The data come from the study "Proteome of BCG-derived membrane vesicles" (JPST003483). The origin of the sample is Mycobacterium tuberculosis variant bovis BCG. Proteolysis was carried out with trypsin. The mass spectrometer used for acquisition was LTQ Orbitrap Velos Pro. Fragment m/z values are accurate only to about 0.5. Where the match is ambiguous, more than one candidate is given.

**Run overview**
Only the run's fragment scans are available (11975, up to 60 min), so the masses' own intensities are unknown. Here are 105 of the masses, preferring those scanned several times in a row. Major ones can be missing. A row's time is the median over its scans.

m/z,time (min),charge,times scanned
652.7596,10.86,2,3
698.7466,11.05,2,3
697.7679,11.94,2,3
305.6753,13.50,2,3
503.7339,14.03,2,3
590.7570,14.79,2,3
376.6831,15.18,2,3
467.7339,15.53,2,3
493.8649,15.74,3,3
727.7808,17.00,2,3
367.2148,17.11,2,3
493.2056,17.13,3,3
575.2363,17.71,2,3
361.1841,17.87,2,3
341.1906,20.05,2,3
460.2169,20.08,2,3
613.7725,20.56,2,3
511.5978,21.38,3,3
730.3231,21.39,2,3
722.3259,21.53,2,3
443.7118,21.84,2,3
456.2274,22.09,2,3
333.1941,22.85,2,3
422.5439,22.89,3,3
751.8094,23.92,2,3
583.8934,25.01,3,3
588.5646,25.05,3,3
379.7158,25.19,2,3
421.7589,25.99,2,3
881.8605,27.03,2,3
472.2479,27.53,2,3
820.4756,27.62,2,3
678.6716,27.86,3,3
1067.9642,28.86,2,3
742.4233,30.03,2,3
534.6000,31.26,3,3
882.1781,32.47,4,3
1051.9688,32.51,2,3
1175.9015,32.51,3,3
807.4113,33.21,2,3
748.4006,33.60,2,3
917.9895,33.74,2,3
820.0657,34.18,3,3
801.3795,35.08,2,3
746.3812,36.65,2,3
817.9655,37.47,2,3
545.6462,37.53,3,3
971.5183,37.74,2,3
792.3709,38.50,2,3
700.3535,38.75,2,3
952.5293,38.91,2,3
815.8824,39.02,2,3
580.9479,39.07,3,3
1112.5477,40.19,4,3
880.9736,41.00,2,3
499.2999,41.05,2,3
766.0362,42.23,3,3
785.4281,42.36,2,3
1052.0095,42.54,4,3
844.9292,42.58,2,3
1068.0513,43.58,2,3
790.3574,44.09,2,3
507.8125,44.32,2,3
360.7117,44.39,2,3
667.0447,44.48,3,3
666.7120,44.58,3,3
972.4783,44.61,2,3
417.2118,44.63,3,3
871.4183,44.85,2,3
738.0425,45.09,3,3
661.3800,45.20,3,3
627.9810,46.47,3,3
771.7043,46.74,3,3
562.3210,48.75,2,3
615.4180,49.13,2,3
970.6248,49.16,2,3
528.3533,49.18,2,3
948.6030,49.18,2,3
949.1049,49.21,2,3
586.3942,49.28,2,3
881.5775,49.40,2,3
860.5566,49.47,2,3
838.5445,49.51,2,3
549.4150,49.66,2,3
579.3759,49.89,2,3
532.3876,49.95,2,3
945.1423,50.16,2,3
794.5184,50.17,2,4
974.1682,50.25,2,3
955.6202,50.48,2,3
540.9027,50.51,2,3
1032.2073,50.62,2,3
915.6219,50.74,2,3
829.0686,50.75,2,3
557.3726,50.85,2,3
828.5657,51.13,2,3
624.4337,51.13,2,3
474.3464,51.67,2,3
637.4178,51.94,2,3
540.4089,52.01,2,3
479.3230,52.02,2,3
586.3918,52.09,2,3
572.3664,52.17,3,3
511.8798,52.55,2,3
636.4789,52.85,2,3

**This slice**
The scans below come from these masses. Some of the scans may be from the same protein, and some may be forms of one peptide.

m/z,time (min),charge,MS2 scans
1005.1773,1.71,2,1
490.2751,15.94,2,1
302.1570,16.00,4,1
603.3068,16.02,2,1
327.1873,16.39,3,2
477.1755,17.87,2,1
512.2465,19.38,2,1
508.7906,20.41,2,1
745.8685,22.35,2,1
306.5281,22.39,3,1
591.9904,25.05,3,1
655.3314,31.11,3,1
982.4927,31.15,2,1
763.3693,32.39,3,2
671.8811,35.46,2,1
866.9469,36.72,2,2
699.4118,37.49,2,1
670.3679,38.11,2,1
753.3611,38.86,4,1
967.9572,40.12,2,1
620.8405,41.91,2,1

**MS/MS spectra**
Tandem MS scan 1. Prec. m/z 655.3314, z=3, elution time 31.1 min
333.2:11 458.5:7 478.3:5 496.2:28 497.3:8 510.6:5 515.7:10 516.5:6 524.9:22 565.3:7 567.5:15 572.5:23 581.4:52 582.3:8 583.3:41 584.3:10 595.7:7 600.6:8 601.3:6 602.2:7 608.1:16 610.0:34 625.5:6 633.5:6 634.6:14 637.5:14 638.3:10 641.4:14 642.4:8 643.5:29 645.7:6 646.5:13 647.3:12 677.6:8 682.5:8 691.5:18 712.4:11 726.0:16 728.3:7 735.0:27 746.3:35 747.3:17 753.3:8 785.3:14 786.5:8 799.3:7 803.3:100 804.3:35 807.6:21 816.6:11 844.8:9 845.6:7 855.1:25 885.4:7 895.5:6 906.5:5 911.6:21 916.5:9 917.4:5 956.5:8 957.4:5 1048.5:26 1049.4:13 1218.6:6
Explained peaks: y3 333.2, y4 496.2, y5 583.3, y6 746.3, y7 803.3, y8 916.5, y15²⁺ 855.1, y16²⁺ 911.6, y16³⁺ 608.1, b9 885.4, b10 1048.5, b10²⁺ 524.9, b11²⁺ 581.4, b12 1218.6, b12²⁺ 610.0, b13²⁺ 691.5, b14²⁺ 735.0, b15²⁺ 816.6, b16²⁺ 844.8, b17²⁺ 895.5, y4-H2O 478.3, y5-H2O 565.3, y6-H2O 728.3, y7-H2O 785.3, b10-H2O²⁺ 515.7, b11-H2O²⁺ 572.5, b13-H2O²⁺ 682.5, b14-H2O²⁺ 726.0, b15-H2O²⁺ 807.6, y4 iso1 497.3, y5 iso1 584.3, y6 iso1 747.3, y7-H2O iso1 786.5, y7 iso1 804.3, y8 iso1 917.4, b10 iso1 1049.4
Candidates, best first:
1. AALGDDKLTYLGYSYGTR - 0.99
From: Serine protease Hip1 (hip1, P9WHR3)

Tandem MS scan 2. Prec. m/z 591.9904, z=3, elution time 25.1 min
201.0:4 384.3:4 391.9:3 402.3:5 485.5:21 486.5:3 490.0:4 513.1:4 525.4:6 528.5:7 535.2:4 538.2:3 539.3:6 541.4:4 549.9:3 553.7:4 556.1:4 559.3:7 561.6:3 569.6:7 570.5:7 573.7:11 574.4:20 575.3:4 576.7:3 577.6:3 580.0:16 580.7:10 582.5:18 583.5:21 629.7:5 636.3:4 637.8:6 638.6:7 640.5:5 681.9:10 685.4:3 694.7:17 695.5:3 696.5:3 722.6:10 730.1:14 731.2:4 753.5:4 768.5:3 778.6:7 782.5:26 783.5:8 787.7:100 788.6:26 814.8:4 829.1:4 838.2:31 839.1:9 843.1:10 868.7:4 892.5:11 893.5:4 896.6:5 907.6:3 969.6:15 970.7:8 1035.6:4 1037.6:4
Explained peaks: y7 768.5, y11²⁺ 573.7, y12²⁺ 637.8, y13²⁺ 694.7, y14²⁺ 730.1, y15²⁺ 787.7, y16²⁺ 838.2, b2 201.0, b11²⁺ 539.3
Candidates, best first:
1. VTDALQAHGIAQTALHK - 0.99
From: DUF1259 domain-containing protein (A4S10_03131, A0A045IDX5)

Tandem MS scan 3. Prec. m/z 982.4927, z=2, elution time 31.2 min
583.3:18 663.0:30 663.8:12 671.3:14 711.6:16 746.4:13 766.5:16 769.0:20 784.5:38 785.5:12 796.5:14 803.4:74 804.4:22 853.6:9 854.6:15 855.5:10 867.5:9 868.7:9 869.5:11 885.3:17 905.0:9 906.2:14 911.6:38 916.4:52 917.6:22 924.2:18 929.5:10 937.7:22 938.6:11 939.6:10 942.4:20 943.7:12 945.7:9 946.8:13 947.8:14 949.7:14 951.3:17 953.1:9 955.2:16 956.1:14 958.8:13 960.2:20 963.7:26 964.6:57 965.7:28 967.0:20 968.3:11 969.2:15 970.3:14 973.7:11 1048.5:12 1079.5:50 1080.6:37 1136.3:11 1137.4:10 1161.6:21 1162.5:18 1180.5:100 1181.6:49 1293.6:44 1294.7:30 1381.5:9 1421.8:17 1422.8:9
The same neutral mass as scan 1, at another charge and at about the same time. Shared peaks include scan 1's b10, y5, y6, y7, y8 and y16²⁺.
Explained peaks: y5 583.3, y6 746.4, y7 803.4, y8 916.4, y9 1079.5, y10 1180.5, y11 1293.6, y12 1421.8, y12²⁺ 711.6, y13²⁺ 769.0, y16²⁺ 911.6, b7 671.3, b8 784.5, b10 1048.5, b11 1161.6, b9-H2O 867.5, p-H2O²⁺ 973.7, b8 iso1 785.5, y7 iso1 804.4, y8 iso1 917.6, y9 iso1 1080.6, y10 iso1 1181.6, y11 iso1 1294.7, y12 iso1 1422.8
Candidates, best first:
1. AALGDDKLTYLGYSYGTR - 0.99
From: Serine protease Hip1 (hip1, P9WHR3)

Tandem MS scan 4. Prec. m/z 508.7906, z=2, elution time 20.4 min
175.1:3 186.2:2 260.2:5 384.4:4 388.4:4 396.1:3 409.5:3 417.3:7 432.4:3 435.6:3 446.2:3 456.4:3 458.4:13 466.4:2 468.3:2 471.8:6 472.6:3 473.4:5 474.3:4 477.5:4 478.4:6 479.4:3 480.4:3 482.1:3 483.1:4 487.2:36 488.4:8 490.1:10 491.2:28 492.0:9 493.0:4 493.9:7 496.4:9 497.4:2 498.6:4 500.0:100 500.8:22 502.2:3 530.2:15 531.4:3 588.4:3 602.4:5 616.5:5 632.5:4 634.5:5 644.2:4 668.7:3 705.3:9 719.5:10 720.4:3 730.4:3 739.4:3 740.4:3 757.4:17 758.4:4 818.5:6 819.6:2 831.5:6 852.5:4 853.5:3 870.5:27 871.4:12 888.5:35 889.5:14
Explained peaks: y2 260.2, y5 487.2, y6 602.4, y7 730.4, y8 831.5, y9 888.5, b2 186.2, b5 530.2, b7 644.2, b8 757.4, b9 870.5, b8-H2O 739.4, b8-NH3 740.4, b9-H2O 852.5, p-H2O²⁺ 500.0, b5 iso1 531.4, b8 iso1 758.4, y9 iso1 889.5
Candidates, best first:
1. KGTQDGGLLK - 0.99
From: DUF1259 domain-containing protein (A4S10_03131, A0A045IDX5)

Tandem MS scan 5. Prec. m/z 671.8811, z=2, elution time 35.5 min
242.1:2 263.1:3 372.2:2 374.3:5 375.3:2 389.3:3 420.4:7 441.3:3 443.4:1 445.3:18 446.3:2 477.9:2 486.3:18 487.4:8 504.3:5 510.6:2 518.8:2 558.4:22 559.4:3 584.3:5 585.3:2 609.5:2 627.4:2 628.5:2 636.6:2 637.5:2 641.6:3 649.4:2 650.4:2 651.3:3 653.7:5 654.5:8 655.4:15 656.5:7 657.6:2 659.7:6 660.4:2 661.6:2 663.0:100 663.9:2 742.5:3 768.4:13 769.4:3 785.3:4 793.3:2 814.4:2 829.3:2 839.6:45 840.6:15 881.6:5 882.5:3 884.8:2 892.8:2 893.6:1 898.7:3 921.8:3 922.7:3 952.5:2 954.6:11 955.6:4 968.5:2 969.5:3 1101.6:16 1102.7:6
Explained peaks: y3 374.3, y4 445.3, y5 558.4, y7 742.5, y8 839.6, y8²⁺ 420.4, y9 954.6, y10 1101.6, b2 242.1, b3 389.3, b4 504.3, b8 898.7, b9 969.5, b4-H2O 486.3, b5-NH3 584.3, b6-NH3 655.4, b7-NH3 768.4, b8-NH3 881.6, y6-NH3 or b6-H2O 654.5, p-H2O²⁺ 663.0, y4 iso1 446.3, y5 iso1 559.4, b5-NH3 iso1 585.3, b6-NH3 iso1 656.5, b7-NH3 iso1 769.4, y8 iso1 840.6, b8-NH3 iso1 882.5, y9 iso1 955.6, y10 iso1 1102.7
Candidates, best first:
1. QLFDPALLAQAR - 0.99
From: 2-oxoadipate dioxygenase/decarboxylase (Rv3292, P9WL01)

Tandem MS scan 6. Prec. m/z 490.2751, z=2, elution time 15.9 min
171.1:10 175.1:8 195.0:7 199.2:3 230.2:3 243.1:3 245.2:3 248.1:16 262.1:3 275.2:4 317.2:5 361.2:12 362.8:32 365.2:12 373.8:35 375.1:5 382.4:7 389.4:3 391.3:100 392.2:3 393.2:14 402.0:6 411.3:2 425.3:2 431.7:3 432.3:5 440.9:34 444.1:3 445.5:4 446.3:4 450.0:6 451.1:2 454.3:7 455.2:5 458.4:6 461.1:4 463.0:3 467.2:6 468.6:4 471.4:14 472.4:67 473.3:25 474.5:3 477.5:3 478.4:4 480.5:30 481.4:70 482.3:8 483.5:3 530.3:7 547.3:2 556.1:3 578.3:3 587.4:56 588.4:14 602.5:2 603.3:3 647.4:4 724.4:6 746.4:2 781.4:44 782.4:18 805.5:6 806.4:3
Explained peaks: y1 175.1, y4 530.3, y5 587.4, y6 724.4, y6²⁺ 362.8, y7 781.4, y7²⁺ 391.3, y8²⁺ 440.9, b2 199.2, b4 393.2, b6 578.3, b8 805.5, b4-H2O 375.1, a2 171.1, a4 365.2, p-H2O²⁺ 481.4, y5 iso1 588.4, y7 iso1 782.4, b8 iso1 806.4
Candidates, best first:
1. VVGHGQNIR - 0.99
From: Glutamine synthetase (glnA4, A0A045IFV7)

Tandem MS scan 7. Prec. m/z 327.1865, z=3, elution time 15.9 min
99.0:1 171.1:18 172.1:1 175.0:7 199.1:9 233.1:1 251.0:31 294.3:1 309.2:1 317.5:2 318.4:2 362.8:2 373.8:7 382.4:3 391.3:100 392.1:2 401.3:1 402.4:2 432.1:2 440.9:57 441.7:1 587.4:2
The same neutral mass as scan 6, at another charge and at about the same time. Recurring here: that scan's b2, y1, y7²⁺ and y8²⁺.
Explained peaks: y1 175.0, y7²⁺ 391.3, y8²⁺ 440.9, b2 199.1, y7-H2O²⁺ 382.4, a2 171.1
Candidates, best first:
1. VVGHGQNIR - 0.99
From: Glutamine synthetase (glnA4, A0A045IFV7)

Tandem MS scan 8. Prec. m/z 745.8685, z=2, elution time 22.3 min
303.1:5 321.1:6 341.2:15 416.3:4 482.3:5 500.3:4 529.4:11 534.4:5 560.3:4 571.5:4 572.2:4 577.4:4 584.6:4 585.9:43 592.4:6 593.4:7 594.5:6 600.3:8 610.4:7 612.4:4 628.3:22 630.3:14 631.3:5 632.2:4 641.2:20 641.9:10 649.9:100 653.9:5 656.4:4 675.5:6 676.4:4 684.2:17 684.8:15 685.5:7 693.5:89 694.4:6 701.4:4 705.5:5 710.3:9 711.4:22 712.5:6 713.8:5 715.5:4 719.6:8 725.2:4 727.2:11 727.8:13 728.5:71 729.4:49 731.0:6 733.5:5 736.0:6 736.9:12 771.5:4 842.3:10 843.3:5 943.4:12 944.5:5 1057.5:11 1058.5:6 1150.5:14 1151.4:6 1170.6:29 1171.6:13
Explained peaks: y3 321.1, y11 1150.5, y12²⁺ 653.9, y13²⁺ 710.3, b3 341.2, b6 656.4, b7 771.5, b8 842.3, b9 943.4, b10 1057.5, b10²⁺ 529.4, b11 1170.6, b11²⁺ 585.9, b12²⁺ 649.9, b13²⁺ 693.5, y3-H2O 303.1, y4-H2O 416.3, a6 628.3, p-H2O²⁺ 736.9, b8 iso1 843.3, b9 iso1 944.5, b10 iso1 1058.5, y11 iso1 1151.4, b11 iso1 1171.6
Candidates, best first:
1. ALRPAM[+15.9949]DATNLQSS - 0.99
From: DUF1259 domain-containing protein (A4S10_03131, A0A045IDX5)

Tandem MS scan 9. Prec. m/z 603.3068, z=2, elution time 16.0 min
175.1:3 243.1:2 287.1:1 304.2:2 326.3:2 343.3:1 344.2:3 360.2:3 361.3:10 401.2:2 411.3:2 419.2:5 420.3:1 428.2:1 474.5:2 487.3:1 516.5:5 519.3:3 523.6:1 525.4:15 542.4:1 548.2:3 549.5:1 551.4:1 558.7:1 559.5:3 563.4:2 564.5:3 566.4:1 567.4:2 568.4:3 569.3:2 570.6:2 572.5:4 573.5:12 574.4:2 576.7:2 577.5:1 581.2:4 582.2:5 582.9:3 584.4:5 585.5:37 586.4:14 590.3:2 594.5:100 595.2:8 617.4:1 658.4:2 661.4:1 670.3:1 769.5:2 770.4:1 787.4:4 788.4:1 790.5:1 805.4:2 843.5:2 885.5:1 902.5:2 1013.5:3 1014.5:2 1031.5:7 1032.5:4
Explained peaks: y1 175.1, b3 419.2, b4 548.2, b6 805.4, b8 1031.5, b8-H2O 1013.5, p-H2O²⁺ 594.5, b3 iso1 420.3, b8 iso1 1032.5
Candidates, best first:
1. FRDETRPER - 0.98
From: Uncharacterized protein Rv1265 (Rv1265, P9WM49)

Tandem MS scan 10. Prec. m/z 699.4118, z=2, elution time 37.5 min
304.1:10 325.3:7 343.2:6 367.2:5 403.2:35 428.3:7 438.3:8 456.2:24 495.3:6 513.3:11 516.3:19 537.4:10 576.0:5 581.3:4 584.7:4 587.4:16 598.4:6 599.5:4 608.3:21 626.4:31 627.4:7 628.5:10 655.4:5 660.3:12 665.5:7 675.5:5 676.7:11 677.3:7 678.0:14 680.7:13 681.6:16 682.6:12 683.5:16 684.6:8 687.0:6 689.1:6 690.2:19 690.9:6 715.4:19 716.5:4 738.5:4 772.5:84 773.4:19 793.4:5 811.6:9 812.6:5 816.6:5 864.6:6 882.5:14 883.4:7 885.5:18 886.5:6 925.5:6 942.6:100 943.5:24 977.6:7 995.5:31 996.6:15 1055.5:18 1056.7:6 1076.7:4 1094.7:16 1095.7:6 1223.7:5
Explained peaks: y2 304.1, y3 403.2, y4 516.3, y5 587.4, y6 715.4, y7 772.5, y8 885.5, y9 942.6, y10 1055.5, y12²⁺ 628.5, b4 343.2, b5 456.2, b6 513.3, b7 626.4, b8 683.5, b9 811.6, b10 882.5, b11 995.5, b12 1094.7, b13 1223.7, y9-NH3 925.5, b4-H2O 325.3, b5-H2O 438.3, b6-H2O 495.3, b7-H2O 608.3, b8-H2O 665.5, b9-H2O 793.4, b10-H2O 864.6, b11-H2O 977.6, b12-H2O 1076.7, a5 428.3, a7 598.4, b7 iso1 627.4, b8 iso1 684.6, y6 iso1 716.5, y7 iso1 773.4, b9 iso1 812.6, b10 iso1 883.4, y8 iso1 886.5, y9 iso1 943.5, b11 iso1 996.6, y10 iso1 1056.7, b12 iso1 1095.7
Candidates, best first:
1. AASLIGLGQALVER - 0.99
From: Endonuclease III (nth, P9WQ11)

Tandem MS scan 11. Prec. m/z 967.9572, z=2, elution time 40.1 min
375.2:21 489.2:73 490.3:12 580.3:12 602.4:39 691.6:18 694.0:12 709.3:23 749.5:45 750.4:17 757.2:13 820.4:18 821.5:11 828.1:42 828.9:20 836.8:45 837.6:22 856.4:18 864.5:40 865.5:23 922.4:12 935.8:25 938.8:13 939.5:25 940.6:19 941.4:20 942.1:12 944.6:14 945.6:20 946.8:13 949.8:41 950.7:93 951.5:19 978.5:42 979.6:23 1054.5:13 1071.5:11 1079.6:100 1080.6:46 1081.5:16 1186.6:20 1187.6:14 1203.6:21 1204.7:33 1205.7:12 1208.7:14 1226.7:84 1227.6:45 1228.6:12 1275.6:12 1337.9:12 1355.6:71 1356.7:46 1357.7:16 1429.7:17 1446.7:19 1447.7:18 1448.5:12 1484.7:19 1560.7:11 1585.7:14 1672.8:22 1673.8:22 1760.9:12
Explained peaks: y3 375.2, y4 489.2, y5 602.4, y6 749.5, y7 864.5, y8 978.5, y9 1079.6, y10 1226.7, y11 1355.6, y12 1484.7, y13 1585.7, y14 1672.8, y14²⁺ 836.8, b5 580.3, b6 709.3, b7 856.4, b9 1071.5, b10 1186.6, b12 1446.7, b13 1560.7, b15 1760.9, y10-H2O 1208.7, b8-H2O 939.5, b9-NH3 1054.5, b12-NH3 1429.7, y4 iso1 490.3, y6 iso1 750.4, y7 iso1 865.5, y8 iso1 979.6, y9 iso1 1080.6, b10 iso1 1187.6, y10 iso1 1227.6, y11 iso1 1356.7, b12 iso1 1447.7, y14 iso1 1673.8
Candidates, best first:
1. YVSTEEFTNDFINSLR - 0.99
From: Chromosomal replication initiator protein DnaA (dnaA, P9WNW3)

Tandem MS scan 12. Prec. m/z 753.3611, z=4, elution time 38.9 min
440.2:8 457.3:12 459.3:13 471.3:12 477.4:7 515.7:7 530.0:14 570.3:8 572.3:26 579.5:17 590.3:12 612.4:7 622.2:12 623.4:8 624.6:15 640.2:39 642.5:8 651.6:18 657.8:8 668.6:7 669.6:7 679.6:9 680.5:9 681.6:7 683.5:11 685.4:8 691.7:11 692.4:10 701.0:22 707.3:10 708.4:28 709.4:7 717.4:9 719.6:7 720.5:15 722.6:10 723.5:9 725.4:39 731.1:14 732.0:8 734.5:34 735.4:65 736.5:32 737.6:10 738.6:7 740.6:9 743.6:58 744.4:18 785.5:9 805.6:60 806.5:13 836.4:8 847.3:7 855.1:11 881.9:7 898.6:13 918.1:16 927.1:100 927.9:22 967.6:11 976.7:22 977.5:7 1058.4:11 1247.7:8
Explained peaks: y4 471.3, y14²⁺ 805.6, y15²⁺ 855.1, y16²⁺ 898.6, y17²⁺ 927.1, y18²⁺ 976.7, b7 717.4, b11 1058.4, b11²⁺ 530.0, b12²⁺ 579.5, b15²⁺ 701.0, b25³⁺ 847.3, b14-H2O²⁺ 642.5, b14²⁺ or y18³⁺ 651.6
Candidates, best first:
1. SKEDADAGGNLVGSVLC[+57.0215]NLATHVDDPAQR isolated at M+1 - 0.35
2. SKEDADAGGNLVGSVLC[+57.0215]N[+0.9840]LATHVDDPAQR - 0.20
3. SKEDADAGGN[+0.9840]LVGSVLC[+57.0215]NLATHVDDPAQR - 0.15
From: Probable diacyglycerol O-acyltransferase tgs2 (tgs2, P9WKC7), if the peptide is right

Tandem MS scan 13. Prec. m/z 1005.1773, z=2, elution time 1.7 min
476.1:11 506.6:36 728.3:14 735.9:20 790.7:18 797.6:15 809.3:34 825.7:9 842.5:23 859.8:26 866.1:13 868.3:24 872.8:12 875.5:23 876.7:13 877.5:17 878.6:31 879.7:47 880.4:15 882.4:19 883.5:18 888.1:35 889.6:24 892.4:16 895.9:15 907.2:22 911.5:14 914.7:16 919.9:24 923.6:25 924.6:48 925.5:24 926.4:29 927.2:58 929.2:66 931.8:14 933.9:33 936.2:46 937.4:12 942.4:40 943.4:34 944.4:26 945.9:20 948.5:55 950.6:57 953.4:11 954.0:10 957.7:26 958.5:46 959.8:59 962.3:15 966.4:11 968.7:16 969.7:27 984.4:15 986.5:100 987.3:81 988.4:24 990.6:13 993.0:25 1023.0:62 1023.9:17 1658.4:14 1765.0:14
Explained peaks: none made
Candidates, best first: unassigned

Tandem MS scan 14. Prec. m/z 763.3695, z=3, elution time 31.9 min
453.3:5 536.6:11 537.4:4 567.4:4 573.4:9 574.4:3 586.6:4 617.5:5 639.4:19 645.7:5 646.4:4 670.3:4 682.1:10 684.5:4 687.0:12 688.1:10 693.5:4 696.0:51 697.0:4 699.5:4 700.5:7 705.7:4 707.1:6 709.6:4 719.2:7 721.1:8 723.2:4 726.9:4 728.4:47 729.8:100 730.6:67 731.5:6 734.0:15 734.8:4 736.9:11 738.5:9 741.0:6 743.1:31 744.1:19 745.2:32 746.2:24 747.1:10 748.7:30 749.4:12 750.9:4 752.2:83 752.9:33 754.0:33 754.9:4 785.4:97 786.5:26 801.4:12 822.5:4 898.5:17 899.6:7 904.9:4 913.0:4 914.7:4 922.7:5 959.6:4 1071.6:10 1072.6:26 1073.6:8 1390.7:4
Explained peaks: none made
Candidates, best first: no confident match

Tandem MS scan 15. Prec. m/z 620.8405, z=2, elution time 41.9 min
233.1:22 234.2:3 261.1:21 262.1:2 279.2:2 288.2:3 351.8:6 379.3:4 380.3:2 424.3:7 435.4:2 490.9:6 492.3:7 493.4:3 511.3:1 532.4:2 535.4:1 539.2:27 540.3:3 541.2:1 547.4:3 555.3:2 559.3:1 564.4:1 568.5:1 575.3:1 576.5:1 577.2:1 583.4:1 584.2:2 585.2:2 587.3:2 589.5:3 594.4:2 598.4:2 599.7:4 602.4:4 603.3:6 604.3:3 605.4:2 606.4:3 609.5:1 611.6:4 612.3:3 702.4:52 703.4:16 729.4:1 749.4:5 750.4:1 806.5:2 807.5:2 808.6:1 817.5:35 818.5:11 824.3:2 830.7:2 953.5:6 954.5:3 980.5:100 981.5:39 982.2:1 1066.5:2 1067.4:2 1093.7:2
Explained peaks: y2 288.2, y4 492.3, y6 702.4, y6²⁺ 351.8, y7 817.5, y8 980.5, y8²⁺ 490.9, y9²⁺ 547.4, b2 261.1, b3 424.3, b4 539.2, b6 749.4, b8 953.5, y5-H2O 587.3, a2 233.1, y4 iso1 493.4, b4 iso1 540.3, y6 iso1 703.4, b6 iso1 750.4, y7 iso1 818.5, b8 iso1 954.5, y8 iso1 981.5
Candidates, best first:
1. FLYDPLGFLR - 0.99
From: Fatty-acid--CoA ligase FadD34 (fadD34, A0A2I7W2N2)

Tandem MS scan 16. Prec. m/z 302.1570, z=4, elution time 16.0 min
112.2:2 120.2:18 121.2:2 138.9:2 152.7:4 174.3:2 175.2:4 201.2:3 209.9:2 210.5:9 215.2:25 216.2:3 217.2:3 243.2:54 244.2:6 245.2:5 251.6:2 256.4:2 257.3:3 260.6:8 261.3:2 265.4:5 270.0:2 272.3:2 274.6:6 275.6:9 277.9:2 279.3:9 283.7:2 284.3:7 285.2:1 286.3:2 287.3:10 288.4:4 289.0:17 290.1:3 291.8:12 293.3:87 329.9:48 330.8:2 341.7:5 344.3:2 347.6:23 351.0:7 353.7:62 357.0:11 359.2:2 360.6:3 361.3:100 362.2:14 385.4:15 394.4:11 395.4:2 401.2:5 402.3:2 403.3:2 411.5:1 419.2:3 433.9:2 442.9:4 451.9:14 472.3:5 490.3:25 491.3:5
Explained peaks: y1 175.2, y4²⁺ 279.3, y5²⁺ 329.9, y8³⁺ 353.7, b3 419.2, y6-H2O²⁺ 385.4, b2-NH3 or y2-NH3 287.3, y6²⁺ or b6-H2O²⁺ 394.4, y7²⁺ or b7²⁺ 451.9, Imm-F 120.2
Candidates, best first:
1. FRDETRPER - 0.99
From: Uncharacterized protein Rv1265 (Rv1265, P9WM49)

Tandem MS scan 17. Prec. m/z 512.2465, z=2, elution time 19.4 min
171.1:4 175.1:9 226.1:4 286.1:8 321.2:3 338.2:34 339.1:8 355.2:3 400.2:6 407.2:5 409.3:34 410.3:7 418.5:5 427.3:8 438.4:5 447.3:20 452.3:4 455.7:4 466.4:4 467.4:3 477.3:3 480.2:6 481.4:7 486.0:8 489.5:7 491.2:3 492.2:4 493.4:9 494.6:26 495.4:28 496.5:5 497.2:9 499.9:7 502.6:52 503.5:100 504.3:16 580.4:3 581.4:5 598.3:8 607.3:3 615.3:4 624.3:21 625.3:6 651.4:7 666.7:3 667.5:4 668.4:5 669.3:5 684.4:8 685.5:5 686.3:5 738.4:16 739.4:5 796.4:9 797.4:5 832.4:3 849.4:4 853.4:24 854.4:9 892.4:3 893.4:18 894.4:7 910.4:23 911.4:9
Explained peaks: y1 175.1, y2 338.2, y3 409.3, y5 624.3, y6 738.4, y7 853.4, y7²⁺ 427.3, y8 910.4, b2 171.1, b3 286.1, b4 400.2, b6 615.3, b7 686.3, b8 849.4, y2-NH3 321.2, y4-H2O 492.2, y5-NH3 607.3, y8-H2O 892.4, y8-NH3 893.4, b5-NH3 497.2, b6-NH3 598.3, b7-H2O 668.4, b7-NH3 669.3, b8-NH3 832.4, p-H2O²⁺ 503.5, y3 iso1 410.3, y5 iso1 625.3, y6 iso1 739.4, y7 iso1 854.4, y8-NH3 iso1 894.4, y8 iso1 911.4
Candidates, best first:
1. LGDNNTAYR - 0.99
From: DUF1259 domain-containing protein (A4S10_03131, A0A045IDX5)

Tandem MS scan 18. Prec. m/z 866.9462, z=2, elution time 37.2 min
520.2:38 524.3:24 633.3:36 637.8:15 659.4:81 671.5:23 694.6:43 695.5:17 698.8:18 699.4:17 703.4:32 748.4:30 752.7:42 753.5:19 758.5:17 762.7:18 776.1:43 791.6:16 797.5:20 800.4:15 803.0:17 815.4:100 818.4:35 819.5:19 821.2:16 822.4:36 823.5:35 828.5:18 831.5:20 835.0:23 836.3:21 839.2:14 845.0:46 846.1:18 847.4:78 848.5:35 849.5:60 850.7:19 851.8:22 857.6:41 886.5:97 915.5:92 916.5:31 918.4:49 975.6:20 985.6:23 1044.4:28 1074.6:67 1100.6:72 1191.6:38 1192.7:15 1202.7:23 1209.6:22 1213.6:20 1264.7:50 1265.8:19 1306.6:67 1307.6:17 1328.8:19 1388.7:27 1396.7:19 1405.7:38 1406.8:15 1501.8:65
Explained peaks: y6 659.4, y7 758.5, y8 815.4, y9 886.5, y10 985.6, y11 1100.6, y12 1213.6, y13 1328.8, b5 520.2, b6 633.3, b7 748.4, b8 847.4, b9 918.4, b10 975.6, b11 1074.6, b14 1388.7, b15 1501.8, b8 iso1 848.5
Candidates, best first:
1. [-17.0265]-QPPVDIDVAGVDQALGR - 0.99
From: DUF1259 domain-containing protein (A4S10_03131, A0A045IDX5)

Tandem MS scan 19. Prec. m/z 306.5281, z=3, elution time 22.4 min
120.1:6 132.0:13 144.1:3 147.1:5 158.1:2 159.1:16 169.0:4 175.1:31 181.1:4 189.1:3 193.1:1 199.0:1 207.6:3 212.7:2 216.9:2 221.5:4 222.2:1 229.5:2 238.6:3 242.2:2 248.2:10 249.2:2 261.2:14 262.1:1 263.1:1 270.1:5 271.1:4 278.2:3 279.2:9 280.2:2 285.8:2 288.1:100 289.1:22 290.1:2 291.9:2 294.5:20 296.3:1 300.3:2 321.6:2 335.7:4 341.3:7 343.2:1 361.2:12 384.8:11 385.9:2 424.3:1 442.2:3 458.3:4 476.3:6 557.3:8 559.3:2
Explained peaks: y1 147.1, y2 248.2, y3 361.2, y3²⁺ 181.1, y5 559.3, b2 288.1, b4 458.3, b5 557.3, b5²⁺ 279.2, b6²⁺ 335.7, y7-H2O²⁺ 384.8, b3-H2O 341.3
Candidates, best first:
1. MRAVVITK - 0.90
From: Oxidoreductase (fadB5, A0A655J730)

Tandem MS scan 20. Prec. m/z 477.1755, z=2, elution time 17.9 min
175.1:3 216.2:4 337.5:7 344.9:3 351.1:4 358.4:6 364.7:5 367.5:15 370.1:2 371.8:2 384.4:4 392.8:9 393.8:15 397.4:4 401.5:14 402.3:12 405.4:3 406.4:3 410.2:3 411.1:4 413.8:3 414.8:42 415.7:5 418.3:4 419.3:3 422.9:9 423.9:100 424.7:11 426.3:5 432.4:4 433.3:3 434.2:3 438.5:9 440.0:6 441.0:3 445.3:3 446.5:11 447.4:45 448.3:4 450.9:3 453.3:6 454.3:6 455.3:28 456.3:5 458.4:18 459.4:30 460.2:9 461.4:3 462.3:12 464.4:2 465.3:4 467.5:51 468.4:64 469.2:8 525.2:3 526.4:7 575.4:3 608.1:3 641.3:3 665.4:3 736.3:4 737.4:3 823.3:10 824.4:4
Explained peaks: none made
Candidates, best first: unassigned

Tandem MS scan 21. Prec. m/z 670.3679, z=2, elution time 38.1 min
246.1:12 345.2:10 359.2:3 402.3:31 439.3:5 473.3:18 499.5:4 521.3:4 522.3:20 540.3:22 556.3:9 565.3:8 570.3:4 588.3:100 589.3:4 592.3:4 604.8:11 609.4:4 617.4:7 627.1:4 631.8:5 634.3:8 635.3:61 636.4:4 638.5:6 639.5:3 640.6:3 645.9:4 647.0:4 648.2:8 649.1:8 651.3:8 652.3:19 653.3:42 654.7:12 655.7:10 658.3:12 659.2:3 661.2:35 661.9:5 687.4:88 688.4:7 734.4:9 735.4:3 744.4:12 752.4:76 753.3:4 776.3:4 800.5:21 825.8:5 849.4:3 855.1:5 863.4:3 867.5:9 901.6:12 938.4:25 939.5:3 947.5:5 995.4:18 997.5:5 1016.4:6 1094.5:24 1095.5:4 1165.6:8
Explained peaks: y2 246.1, y3 345.2, y4 402.3, y5 473.3, y6 588.3, y7 687.4, y8 800.5, y9 901.6, y10 1016.4, y11²⁺ 565.3, b4 439.3, b5 540.3, b6 653.3, b7 752.4, b8 867.5, b9 938.4, b10 995.4, b11 1094.5, b12 1165.6, y6-H2O 570.3, y11-H2O²⁺ 556.3, b5-H2O 522.3, b6-H2O 635.3, b7-H2O 734.4, b8-H2O 849.4, p-H2O²⁺ 661.2, y6 iso1 589.3, y7 iso1 688.4, b7 iso1 753.3, b9 iso1 939.5, b11 iso1 1095.5
Candidates, best first:
1. [-17.0265]-QVLDTLVDAGVAR - 0.99
From: Uncharacterized protein Rv1265 (Rv1265, P9WM49)

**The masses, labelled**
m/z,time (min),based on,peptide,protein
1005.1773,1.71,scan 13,unknown,-
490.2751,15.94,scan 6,VVGHGQNIR,glnA4
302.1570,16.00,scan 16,FRDETRPER,Rv1265
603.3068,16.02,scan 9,FRDETRPER,Rv1265
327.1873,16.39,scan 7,VVGHGQNIR,glnA4
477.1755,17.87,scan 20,unknown,-
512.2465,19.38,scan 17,LGDNNTAYR,DUF1259 domain-containing protein (A0A045IDX5)
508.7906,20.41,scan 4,KGTQDGGLLK,DUF1259 domain-containing protein (A0A045IDX5)
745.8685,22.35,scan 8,ALRPAM[+15.9949]DATNLQSS,DUF1259 domain-containing protein (A0A045IDX5)
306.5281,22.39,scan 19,MRAVVITK,fadB5
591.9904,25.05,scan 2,VTDALQAHGIAQTALHK,DUF1259 domain-containing protein (A0A045IDX5)
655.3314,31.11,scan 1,AALGDDKLTYLGYSYGTR,hip1
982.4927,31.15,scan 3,AALGDDKLTYLGYSYGTR,hip1
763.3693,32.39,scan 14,unknown,-
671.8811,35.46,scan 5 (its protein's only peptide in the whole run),QLFDPALLAQAR,Rv3292 (rests on one peptide)
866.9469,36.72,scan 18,[-17.0265]-QPPVDIDVAGVDQALGR,DUF1259 domain-containing protein (A0A045IDX5)
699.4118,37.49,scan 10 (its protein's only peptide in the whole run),AASLIGLGQALVER,nth (rests on one peptide)
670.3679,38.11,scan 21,[-17.0265]-QVLDTLVDAGVAR,Rv1265
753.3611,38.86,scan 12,SKEDADAGGNLVGSVLC[+57.0215]NLATHVDDPAQR isolated at M+1 (only a guess),"tgs2, if the peptide is right"
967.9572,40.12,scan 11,YVSTEEFTNDFINSLR,dnaA
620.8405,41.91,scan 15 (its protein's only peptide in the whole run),FLYDPLGFLR,fadD34 (rests on one peptide)

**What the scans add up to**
- Scans 2, 4, 8, 17 and 18: 5 peptides of DUF1259 domain-containing protein (A4S10_03131, A0A045IDX5). These scans cover residues 64-72, 125-141, 187-213 and 308-321 of its 321 residues.
- Scans 9, 16 and 21: 2 peptides of Uncharacterized protein Rv1265 (Rv1265, P9WM49). These scans cover residues 118-126 and 171-183 of its 226 residues.